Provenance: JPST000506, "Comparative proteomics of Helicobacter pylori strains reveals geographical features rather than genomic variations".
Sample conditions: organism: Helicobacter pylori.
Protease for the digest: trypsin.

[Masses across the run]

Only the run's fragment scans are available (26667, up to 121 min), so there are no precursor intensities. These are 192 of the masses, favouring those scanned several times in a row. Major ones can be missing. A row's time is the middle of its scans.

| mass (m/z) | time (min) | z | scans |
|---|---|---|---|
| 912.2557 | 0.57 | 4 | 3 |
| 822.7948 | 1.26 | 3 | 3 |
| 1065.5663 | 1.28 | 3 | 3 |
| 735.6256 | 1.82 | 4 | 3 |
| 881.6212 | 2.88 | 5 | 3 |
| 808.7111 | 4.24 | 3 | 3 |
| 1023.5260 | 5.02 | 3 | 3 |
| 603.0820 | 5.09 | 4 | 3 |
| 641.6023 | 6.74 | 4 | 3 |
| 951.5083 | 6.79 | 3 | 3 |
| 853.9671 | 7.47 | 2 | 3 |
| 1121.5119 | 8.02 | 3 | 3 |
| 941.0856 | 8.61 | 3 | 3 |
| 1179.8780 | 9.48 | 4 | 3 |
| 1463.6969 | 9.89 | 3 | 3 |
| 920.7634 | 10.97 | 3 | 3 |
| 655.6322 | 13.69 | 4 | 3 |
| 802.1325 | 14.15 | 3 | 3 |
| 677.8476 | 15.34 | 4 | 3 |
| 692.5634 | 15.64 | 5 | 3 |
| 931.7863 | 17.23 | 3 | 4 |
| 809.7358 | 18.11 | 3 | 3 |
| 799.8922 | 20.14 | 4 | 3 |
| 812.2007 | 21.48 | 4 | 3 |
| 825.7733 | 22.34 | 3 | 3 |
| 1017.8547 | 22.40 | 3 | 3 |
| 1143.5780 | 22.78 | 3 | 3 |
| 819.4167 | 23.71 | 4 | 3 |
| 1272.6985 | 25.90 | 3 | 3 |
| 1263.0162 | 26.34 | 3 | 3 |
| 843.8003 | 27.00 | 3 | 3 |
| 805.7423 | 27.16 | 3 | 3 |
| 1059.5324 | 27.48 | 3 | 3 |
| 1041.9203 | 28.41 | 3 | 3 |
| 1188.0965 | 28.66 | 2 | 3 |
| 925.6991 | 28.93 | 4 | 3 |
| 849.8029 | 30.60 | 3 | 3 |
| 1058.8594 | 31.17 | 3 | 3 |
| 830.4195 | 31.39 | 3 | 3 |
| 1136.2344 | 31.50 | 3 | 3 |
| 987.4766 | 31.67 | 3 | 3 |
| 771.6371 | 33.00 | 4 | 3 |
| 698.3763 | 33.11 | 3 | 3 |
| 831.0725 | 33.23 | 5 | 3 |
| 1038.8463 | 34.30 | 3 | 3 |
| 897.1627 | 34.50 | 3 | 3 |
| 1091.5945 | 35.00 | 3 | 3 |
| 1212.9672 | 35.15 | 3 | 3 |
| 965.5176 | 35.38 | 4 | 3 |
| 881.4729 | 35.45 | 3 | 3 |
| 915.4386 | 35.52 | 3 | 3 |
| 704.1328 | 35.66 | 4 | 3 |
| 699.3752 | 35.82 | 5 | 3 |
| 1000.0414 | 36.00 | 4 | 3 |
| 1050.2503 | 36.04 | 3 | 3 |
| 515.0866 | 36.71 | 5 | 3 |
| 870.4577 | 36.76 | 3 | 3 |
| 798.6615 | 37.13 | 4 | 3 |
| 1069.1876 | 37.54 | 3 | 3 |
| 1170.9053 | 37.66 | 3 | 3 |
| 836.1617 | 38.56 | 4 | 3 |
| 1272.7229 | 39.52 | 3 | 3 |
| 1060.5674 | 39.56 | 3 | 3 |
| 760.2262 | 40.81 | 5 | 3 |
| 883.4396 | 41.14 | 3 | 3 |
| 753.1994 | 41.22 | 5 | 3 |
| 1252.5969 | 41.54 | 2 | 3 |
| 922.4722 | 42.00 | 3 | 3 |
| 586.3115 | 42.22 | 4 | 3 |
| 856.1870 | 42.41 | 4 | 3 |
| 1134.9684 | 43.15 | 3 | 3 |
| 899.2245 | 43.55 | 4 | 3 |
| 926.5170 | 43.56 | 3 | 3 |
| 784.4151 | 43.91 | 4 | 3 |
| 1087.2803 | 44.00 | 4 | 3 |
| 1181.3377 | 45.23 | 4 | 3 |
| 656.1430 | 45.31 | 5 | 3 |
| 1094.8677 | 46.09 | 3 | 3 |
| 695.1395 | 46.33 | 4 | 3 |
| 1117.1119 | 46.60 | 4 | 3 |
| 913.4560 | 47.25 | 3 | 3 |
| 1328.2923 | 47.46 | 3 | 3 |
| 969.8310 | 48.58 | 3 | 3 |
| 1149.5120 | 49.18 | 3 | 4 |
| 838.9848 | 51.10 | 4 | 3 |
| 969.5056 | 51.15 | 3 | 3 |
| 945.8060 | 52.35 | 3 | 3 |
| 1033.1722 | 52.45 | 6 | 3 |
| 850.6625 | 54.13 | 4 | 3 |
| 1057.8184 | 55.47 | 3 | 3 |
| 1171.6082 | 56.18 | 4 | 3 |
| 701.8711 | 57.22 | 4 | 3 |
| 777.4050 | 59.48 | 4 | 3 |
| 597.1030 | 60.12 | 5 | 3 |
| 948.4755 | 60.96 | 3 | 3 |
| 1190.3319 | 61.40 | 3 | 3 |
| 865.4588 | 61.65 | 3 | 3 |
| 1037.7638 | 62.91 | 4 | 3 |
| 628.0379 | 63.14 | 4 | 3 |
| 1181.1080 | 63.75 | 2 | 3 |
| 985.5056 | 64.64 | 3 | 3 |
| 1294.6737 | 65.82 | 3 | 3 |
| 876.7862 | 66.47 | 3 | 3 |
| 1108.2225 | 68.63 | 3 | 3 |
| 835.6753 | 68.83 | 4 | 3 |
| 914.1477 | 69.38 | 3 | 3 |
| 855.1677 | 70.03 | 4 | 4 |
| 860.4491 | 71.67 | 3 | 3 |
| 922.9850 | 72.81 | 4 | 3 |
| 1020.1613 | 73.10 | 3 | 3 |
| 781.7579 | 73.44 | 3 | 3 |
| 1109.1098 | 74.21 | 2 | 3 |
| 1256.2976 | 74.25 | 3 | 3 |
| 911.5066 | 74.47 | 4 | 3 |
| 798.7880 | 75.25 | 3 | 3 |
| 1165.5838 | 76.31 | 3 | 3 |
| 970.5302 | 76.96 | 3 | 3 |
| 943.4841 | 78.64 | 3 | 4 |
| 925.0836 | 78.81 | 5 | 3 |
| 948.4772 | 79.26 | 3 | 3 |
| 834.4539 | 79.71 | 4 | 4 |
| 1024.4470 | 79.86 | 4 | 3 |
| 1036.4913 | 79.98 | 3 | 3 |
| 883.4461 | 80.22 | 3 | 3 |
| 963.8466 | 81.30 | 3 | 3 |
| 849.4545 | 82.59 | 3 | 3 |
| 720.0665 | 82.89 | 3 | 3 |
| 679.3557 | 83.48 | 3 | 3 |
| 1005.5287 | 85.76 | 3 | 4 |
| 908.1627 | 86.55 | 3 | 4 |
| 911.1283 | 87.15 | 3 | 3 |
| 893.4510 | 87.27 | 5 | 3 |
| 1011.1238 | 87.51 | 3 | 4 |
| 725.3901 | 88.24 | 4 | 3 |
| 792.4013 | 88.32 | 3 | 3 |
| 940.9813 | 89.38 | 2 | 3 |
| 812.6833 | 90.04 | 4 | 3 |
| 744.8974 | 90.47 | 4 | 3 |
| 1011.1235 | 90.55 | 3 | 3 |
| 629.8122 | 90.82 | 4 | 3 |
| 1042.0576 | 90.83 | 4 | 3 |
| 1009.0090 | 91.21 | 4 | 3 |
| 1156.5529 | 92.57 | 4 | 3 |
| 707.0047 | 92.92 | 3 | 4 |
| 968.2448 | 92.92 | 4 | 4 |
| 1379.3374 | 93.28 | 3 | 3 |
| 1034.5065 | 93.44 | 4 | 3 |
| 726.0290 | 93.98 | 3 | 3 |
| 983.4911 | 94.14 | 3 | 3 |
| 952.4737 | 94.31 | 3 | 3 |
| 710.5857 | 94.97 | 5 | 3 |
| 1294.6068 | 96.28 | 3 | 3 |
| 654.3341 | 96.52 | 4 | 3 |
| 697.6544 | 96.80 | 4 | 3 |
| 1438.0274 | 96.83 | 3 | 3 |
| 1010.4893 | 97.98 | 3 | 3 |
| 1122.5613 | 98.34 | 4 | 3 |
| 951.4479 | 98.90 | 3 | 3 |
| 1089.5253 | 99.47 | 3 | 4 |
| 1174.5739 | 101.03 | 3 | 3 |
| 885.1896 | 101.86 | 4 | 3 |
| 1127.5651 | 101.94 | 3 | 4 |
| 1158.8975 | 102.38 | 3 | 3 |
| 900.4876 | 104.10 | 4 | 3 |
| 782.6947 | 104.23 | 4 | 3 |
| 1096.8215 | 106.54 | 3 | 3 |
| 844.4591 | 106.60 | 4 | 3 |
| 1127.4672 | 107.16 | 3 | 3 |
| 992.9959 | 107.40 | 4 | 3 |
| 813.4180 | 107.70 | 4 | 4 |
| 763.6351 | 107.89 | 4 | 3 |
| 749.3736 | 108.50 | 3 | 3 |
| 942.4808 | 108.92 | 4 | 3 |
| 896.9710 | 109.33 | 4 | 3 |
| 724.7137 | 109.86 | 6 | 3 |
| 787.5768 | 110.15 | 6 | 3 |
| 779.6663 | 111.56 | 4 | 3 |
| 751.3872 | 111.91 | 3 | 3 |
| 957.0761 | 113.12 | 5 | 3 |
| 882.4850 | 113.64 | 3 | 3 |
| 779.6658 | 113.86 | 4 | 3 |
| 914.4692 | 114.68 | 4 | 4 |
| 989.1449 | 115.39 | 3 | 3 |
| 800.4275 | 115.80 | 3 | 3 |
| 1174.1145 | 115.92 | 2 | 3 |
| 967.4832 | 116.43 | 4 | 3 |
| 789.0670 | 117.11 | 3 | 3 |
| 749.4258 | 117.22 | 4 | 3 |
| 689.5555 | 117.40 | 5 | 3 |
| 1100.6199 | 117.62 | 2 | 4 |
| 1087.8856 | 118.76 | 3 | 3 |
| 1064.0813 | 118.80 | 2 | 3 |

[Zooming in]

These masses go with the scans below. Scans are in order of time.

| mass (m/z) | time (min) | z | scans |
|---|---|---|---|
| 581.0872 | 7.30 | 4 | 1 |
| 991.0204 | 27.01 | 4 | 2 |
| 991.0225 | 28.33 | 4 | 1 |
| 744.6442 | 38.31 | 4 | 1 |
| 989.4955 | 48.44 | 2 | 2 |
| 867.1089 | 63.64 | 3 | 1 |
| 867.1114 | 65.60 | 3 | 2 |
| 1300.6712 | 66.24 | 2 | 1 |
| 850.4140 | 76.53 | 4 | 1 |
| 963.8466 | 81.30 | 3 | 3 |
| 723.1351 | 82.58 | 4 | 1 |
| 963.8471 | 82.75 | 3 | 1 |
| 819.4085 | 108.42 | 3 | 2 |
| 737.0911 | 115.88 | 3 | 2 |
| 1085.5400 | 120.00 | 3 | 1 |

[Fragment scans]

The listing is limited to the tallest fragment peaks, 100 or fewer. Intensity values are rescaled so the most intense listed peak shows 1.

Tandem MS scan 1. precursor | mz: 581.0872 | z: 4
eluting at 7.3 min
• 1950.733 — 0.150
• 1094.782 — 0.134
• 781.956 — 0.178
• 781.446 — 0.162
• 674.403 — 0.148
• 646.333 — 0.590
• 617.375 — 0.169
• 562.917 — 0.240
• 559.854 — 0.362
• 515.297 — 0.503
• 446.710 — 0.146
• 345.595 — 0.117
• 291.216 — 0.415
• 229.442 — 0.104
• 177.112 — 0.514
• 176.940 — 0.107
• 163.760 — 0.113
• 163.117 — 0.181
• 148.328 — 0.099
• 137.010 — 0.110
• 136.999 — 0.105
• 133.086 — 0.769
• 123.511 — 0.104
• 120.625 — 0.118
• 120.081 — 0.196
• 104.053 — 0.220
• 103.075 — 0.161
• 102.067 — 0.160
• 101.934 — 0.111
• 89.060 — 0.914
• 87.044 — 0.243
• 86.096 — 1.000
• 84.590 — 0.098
Hits:
* (itraq4)-LEQMISQIDK(itraq4)LEDVVK(itraq4) selected as M+1: 90%
Ion assignments: 86.096 imm L/I | 646.333 b4 | 515.297 b3 | 291.216 y1 | 559.854 y7++ | 104.053 imm M | 617.375 y8++ | 781.446 y11++

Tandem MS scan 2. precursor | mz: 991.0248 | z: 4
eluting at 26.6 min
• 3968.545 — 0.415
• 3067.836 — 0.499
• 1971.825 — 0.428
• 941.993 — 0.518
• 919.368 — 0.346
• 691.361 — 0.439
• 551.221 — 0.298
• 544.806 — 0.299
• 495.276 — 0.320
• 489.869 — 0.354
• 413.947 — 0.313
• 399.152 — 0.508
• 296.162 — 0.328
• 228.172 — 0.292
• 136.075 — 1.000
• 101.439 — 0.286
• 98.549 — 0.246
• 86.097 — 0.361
Hits:
* (itraq4)-TGSITSVQAVYVPADDLTDPSPATTFAHLDATVVLSR selected as M+1: 60%
Ion assignments: 136.075 imm Y | 941.993 y18++ | 399.152 internal-PADD | 691.361 b6 | 86.097 imm L/I

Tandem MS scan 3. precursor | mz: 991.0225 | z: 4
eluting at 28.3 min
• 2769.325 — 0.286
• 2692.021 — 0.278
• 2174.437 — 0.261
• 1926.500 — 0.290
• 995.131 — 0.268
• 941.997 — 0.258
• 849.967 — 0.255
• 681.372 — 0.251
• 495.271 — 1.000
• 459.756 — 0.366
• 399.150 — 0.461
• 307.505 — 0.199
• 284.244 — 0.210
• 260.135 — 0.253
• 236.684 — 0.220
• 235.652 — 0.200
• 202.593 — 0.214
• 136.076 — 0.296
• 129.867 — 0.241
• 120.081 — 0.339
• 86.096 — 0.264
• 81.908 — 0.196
Hits:
* (itraq4)-TGSITSVQAVYVPADDLTDPSPATTFAHLDATVVLSR selected as M+1: 60%
Ion assignments: 399.150 internal-PADD | 120.081 imm F | 136.076 imm Y | 86.096 imm L/I | 941.997 y18++ | 849.967 y16++

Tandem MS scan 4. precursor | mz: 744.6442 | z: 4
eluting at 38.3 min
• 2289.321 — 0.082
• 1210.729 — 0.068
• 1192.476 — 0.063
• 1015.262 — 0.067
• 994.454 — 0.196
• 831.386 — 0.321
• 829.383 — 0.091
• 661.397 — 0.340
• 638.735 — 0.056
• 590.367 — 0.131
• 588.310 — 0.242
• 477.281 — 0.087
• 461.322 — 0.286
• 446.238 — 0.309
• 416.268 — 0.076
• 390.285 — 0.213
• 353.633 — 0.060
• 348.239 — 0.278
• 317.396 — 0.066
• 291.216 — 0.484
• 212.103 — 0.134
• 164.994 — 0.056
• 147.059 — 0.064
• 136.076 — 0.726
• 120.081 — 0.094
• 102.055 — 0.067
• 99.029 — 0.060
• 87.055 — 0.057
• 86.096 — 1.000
Hits:
* (itraq4)-TAVGDEGGYAPNLGSNAEALAVIAEAVK(itraq4): 90%
Ion assignments: 86.096 imm L/I | 136.076 imm Y | 291.216 y1 | 661.397 y5 | 831.386 b8 | 461.322 y3 | 588.310 b5 | 390.285 y2 | 994.454 b9 | 212.103 internal-PN | 590.367 y4 | 416.268 b3 | 102.055 imm E | 87.055 imm N

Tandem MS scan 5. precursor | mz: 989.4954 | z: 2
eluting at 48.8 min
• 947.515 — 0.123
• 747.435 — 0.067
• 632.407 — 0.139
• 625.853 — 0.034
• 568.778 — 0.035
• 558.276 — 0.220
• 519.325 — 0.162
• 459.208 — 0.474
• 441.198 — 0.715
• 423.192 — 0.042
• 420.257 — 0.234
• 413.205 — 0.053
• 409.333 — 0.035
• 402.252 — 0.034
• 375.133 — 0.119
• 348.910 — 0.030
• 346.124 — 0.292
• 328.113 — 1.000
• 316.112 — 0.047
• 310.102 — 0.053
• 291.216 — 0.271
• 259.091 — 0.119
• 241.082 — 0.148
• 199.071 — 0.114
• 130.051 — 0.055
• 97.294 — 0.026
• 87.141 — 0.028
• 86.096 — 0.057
Hits:
* (ac)-SESLVVC(cam)DVAEDLVEK(itraq4): 99%
Ion assignments: 328.113 b3-H2O | 441.198 b4-H2O | 459.208 b4 | 346.124 b3 | 291.216 y1 | 420.257 y2 | 558.276 b5 | 519.325 y3 | 241.082 b2-H2O | 632.407 y4 | 947.515 y7 | 375.133 internal-VC(cam)D | 259.091 b2 | 747.435 y5 | 86.096 imm L/I | 130.051 b1 | 316.112 internal-AED

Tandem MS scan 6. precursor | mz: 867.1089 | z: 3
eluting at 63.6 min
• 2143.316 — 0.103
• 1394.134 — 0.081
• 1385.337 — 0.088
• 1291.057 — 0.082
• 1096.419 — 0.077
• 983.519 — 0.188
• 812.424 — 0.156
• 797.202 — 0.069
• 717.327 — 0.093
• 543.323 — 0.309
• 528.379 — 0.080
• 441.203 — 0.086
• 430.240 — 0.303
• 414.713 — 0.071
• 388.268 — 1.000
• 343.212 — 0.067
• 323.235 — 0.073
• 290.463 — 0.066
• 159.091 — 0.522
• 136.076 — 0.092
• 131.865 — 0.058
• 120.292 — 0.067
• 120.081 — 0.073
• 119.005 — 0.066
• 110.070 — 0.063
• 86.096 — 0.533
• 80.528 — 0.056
Hits:
* (itraq4)-GLDIPEVDWIVQYDPPDDPK(itraq4): 90%
Ion assignments: 388.268 y2 | 86.096 imm L/I | 159.091 imm W | 543.323 b4 | 430.240 b3 | 983.519 b8 | 812.424 y6 | 136.076 imm Y

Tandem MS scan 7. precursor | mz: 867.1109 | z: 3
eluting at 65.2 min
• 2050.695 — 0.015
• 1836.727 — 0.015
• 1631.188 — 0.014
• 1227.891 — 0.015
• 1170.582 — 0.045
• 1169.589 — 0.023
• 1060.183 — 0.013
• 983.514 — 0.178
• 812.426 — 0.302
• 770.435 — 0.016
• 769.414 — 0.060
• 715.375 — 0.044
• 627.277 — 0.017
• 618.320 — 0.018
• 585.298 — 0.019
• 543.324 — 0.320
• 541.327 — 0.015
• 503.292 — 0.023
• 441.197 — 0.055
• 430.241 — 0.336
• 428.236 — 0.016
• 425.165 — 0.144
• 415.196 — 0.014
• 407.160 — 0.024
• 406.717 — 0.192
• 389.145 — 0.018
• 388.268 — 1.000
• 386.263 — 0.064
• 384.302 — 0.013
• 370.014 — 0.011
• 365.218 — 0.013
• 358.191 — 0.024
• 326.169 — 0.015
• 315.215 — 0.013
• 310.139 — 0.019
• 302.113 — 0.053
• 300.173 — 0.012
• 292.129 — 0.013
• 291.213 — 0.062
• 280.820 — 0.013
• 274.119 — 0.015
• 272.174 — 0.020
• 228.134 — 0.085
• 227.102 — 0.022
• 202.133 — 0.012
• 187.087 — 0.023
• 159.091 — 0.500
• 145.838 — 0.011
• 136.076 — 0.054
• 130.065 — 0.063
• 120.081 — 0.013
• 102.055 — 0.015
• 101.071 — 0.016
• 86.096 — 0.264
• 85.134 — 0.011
The same precursor as scan 6, but 2 min later. The peaks in common include scan 6's b3, b4, b8, y2 and y6.
Hits:
* (itraq4)-GLDIPEVDWIVQYDPPDDPK(itraq4): 99%
Ion assignments: 388.268 y2 | 159.091 imm W | 430.241 b3 | 543.324 b4 | 812.426 y6 | 86.096 imm L/I | 406.717 y6++ | 983.514 b8 | 425.165 internal-DPPD | 228.134 internal-VQ | 291.213 y1 | 769.414 b6 | 441.197 internal-PEVD | 136.076 imm Y | 302.113 internal-DW | 715.375 y5 | 358.191 y5++ | 1169.589 b9 | 503.292 y3 | 227.102 internal-PE | 272.174 internal-WI-CO | 310.139 internal-DPP | 618.320 y4 | 627.277 internal-PEVDW | 101.071 imm Q | 102.055 imm E | 326.169 internal-DIP | 274.119 internal-DW-CO | 415.196 internal-DWI | 292.129 internal-QY | 315.215 b2 | 202.133 b1 | 300.173 internal-WI

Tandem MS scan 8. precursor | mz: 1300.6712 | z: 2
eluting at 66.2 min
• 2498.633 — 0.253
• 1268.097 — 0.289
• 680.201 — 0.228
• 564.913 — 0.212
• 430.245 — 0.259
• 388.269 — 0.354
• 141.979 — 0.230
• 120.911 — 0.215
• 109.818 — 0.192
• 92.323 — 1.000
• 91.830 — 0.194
Hits:
* (itraq4)-GLDIPEVDWIVQYDPPDDPK(itraq4) selected as M+1: 60%
Ion assignments: 388.269 y2 | 430.245 b3

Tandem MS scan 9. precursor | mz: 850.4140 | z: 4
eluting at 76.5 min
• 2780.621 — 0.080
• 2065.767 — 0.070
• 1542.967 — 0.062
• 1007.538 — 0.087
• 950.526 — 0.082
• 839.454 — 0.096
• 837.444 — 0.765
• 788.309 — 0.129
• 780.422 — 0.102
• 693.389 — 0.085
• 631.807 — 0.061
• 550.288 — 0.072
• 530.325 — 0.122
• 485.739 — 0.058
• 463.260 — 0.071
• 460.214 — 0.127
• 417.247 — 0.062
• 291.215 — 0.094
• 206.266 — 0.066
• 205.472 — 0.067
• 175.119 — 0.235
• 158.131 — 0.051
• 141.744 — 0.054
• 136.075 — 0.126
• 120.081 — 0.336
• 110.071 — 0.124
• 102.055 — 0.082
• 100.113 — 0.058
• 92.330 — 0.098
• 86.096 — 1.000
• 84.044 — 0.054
Hits:
* (itraq4)-EADGSDSLEGFVLC(cam)HSIAGGTGSGLGSYLLER: 90%
Ion assignments: 86.096 imm L/I | 837.444 y7 | 120.081 imm F | 175.119 y1 | 788.309 b7-H2O | 460.214 b3 | 136.075 imm Y | 110.071 imm H | 530.325 y4 | 780.422 y6 | 1007.538 y9 | 693.389 y5 | 950.526 y8 | 102.055 imm E | 417.247 y3 | 84.044 imm E-H2O

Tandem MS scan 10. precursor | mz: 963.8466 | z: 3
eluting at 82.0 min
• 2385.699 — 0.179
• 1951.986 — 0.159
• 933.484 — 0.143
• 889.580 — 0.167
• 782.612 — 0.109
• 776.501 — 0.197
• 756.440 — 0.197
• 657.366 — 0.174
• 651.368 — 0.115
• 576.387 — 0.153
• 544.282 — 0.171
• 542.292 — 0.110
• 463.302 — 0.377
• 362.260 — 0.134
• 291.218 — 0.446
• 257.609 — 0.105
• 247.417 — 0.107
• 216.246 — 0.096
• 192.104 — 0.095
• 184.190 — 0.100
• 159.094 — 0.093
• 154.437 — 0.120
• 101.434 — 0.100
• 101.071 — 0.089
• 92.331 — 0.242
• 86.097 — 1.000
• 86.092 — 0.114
Hits:
* (itraq4)-VNGELVDAC(cam)DLIENDAQLSIITAK(itraq4): 90%
Ion assignments: 86.097 imm L/I | 291.218 y1 | 463.302 y3 | 756.440 b6 | 776.501 y6 | 657.366 b5 | 544.282 b4 | 889.580 y7 | 576.387 y4 | 101.071 imm Q

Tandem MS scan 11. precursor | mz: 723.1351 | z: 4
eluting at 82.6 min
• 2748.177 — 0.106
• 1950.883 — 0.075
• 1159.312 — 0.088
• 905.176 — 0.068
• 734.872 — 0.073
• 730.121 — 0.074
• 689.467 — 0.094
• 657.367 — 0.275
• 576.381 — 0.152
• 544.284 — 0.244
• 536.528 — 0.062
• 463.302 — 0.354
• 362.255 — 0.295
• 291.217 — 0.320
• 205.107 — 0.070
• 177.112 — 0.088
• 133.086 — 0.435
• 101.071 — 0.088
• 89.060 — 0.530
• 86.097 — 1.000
Same neutral mass as scan 10, in a different charge state. The peaks in common include that scan's b4, b5, y1, y3 and y4.
Hits:
* (itraq4)-VNGELVDAC(cam)DLIENDAQLSIITAK(itraq4): 90%
Ion assignments: 86.097 imm L/I | 463.302 y3 | 291.217 y1 | 362.255 y2 | 657.367 b5 | 544.284 b4 | 576.381 y4 | 689.467 y5 | 101.071 imm Q

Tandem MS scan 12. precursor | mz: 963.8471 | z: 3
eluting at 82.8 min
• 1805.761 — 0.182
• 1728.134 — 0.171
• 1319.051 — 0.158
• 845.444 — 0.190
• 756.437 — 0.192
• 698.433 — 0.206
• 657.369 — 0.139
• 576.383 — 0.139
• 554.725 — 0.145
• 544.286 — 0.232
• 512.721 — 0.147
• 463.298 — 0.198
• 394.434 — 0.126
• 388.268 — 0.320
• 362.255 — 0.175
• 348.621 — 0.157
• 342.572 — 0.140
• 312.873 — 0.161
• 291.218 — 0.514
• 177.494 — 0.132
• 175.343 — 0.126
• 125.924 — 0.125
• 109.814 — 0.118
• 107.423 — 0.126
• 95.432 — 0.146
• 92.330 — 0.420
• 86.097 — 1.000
The same precursor as scan 10. Recurring here: that scan's b4, b5, b6, y1, y3 and y4.
Hits:
* (itraq4)-VNGELVDAC(cam)DLIENDAQLSIITAK(itraq4): 90%
Ion assignments: 86.097 imm L/I | 291.218 y1 | 544.286 b4 | 463.298 y3 | 756.437 b6 | 362.255 y2 | 576.383 y4 | 657.369 b5

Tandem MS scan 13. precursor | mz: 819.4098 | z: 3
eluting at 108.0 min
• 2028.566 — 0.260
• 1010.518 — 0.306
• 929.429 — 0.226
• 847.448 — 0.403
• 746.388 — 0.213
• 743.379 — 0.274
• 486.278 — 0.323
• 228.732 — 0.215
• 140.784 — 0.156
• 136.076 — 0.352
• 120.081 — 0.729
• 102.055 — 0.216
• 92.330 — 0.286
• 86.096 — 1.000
Hits:
* (itraq4)-NQVEQGEEQFLYTLTDLER: 90%
Ion assignments: 86.096 imm L/I | 120.081 imm F | 847.448 y7 | 136.076 imm Y | 486.278 b3 | 1010.518 y8 | 743.379 b5 | 929.429 b7 | 102.055 imm E

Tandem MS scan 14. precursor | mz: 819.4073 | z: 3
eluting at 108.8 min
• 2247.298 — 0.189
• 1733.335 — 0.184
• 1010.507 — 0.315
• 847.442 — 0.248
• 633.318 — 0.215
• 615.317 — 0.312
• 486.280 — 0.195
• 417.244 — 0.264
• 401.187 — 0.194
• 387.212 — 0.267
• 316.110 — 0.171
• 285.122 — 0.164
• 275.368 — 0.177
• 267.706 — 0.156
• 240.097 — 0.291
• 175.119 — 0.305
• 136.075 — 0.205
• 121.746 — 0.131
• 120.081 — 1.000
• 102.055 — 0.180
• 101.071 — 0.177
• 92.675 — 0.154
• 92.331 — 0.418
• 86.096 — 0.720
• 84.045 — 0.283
Same precursor as scan 13. Recurring here: scan 13's b3, y7 and y8.
Hits:
* (itraq4)-NQVEQGEEQFLYTLTDLER: 90%
Ion assignments: 120.081 imm F | 86.096 imm L/I | 1010.507 y8 | 615.317 b4 | 175.119 y1 | 84.045 imm E-H2O | 387.212 b2 | 417.244 y3 | 847.442 y7 | 633.318 y5 | 136.075 imm Y | 486.280 b3 | 102.055 imm E | 101.071 imm Q

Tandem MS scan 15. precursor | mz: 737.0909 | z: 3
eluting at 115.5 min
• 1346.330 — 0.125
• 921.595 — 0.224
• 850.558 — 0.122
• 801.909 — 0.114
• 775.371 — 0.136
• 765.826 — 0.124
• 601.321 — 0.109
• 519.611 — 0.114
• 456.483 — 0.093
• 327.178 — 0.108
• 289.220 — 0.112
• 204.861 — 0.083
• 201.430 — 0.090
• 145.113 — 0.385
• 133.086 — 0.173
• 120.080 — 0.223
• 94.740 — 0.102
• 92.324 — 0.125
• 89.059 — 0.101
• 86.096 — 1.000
Hits:
* (itraq4)-ISWDEALDTIASSLK(itraq4)K(itraq4): 60%
Ion assignments: 86.096 imm L/I | 921.595 y6 | 775.371 b5 | 850.558 y5

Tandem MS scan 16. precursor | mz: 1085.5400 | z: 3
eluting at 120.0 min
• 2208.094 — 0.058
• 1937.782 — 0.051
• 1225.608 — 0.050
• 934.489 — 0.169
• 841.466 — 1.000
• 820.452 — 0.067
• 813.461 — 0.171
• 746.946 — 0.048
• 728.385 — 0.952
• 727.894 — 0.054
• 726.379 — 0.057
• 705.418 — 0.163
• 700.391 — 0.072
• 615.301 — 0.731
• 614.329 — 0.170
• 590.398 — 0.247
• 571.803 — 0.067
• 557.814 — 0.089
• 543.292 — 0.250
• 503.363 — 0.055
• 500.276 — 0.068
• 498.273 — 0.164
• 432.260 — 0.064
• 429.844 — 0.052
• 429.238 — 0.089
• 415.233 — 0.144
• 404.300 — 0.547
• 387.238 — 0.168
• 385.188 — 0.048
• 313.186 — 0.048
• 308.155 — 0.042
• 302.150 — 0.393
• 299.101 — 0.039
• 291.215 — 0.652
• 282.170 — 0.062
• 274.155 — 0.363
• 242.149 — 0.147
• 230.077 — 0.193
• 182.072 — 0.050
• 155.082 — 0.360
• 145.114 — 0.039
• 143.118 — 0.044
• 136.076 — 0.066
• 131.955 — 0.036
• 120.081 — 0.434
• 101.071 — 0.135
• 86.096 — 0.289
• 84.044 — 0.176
Hits:
* (itraq4)-HFADLLPGFLQAVNDSC(cam)YQNDDSVLK(itraq4): 99%
Ion assignments: 841.466 b6 | 728.385 b5 | 615.301 b4 | 291.215 y1 | 404.300 y2 | 120.081 imm F | 302.150 internal-PGF | 155.082 internal-PG | 86.096 imm L/I | 543.292 internal-PGFLQ | 590.398 y4 | 230.077 internal-ND | 84.044 imm Q-NH3 | 614.329 internal-PGFLQA | 934.489 y7 | 498.273 b8++ | 705.418 y5 | 242.149 internal-LQ | 415.233 internal-LPGF | 101.071 imm Q | 429.238 b2 | 700.391 a5 | 500.276 b3 | 571.803 b9++ | 820.452 y6 | 136.076 imm Y | 282.170 b1 | 503.363 y3 | 727.894 b12++ | 1225.608 y9 | 313.186 internal-LQA | 308.155 b4++

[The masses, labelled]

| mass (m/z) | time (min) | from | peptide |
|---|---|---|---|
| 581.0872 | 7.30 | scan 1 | (itraq4)-LEQMISQIDK(itraq4)LEDVVK(itraq4) selected as M+1 |
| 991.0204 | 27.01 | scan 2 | (itraq4)-TGSITSVQAVYVPADDLTDPSPATTFAHLDATVVLSR selected as M+1 (uncertain) |
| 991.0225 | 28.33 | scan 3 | (itraq4)-TGSITSVQAVYVPADDLTDPSPATTFAHLDATVVLSR selected as M+1 (uncertain) |
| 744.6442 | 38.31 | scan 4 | (itraq4)-TAVGDEGGYAPNLGSNAEALAVIAEAVK(itraq4) |
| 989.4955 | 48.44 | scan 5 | (ac)-SESLVVC(cam)DVAEDLVEK(itraq4) |
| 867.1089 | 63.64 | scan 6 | (itraq4)-GLDIPEVDWIVQYDPPDDPK(itraq4) |
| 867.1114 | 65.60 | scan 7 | (itraq4)-GLDIPEVDWIVQYDPPDDPK(itraq4) |
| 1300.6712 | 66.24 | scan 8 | (itraq4)-GLDIPEVDWIVQYDPPDDPK(itraq4) selected as M+1 (uncertain) |
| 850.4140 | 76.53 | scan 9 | (itraq4)-EADGSDSLEGFVLC(cam)HSIAGGTGSGLGSYLLER |
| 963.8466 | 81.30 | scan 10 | (itraq4)-VNGELVDAC(cam)DLIENDAQLSIITAK(itraq4) |
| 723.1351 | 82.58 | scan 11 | (itraq4)-VNGELVDAC(cam)DLIENDAQLSIITAK(itraq4) |
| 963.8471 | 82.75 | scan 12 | (itraq4)-VNGELVDAC(cam)DLIENDAQLSIITAK(itraq4) |
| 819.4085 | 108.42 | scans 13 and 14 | (itraq4)-NQVEQGEEQFLYTLTDLER |
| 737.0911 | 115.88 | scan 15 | (itraq4)-ISWDEALDTIASSLK(itraq4)K(itraq4) (uncertain) |
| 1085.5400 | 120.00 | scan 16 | (itraq4)-HFADLLPGFLQAVNDSC(cam)YQNDDSVLK(itraq4) |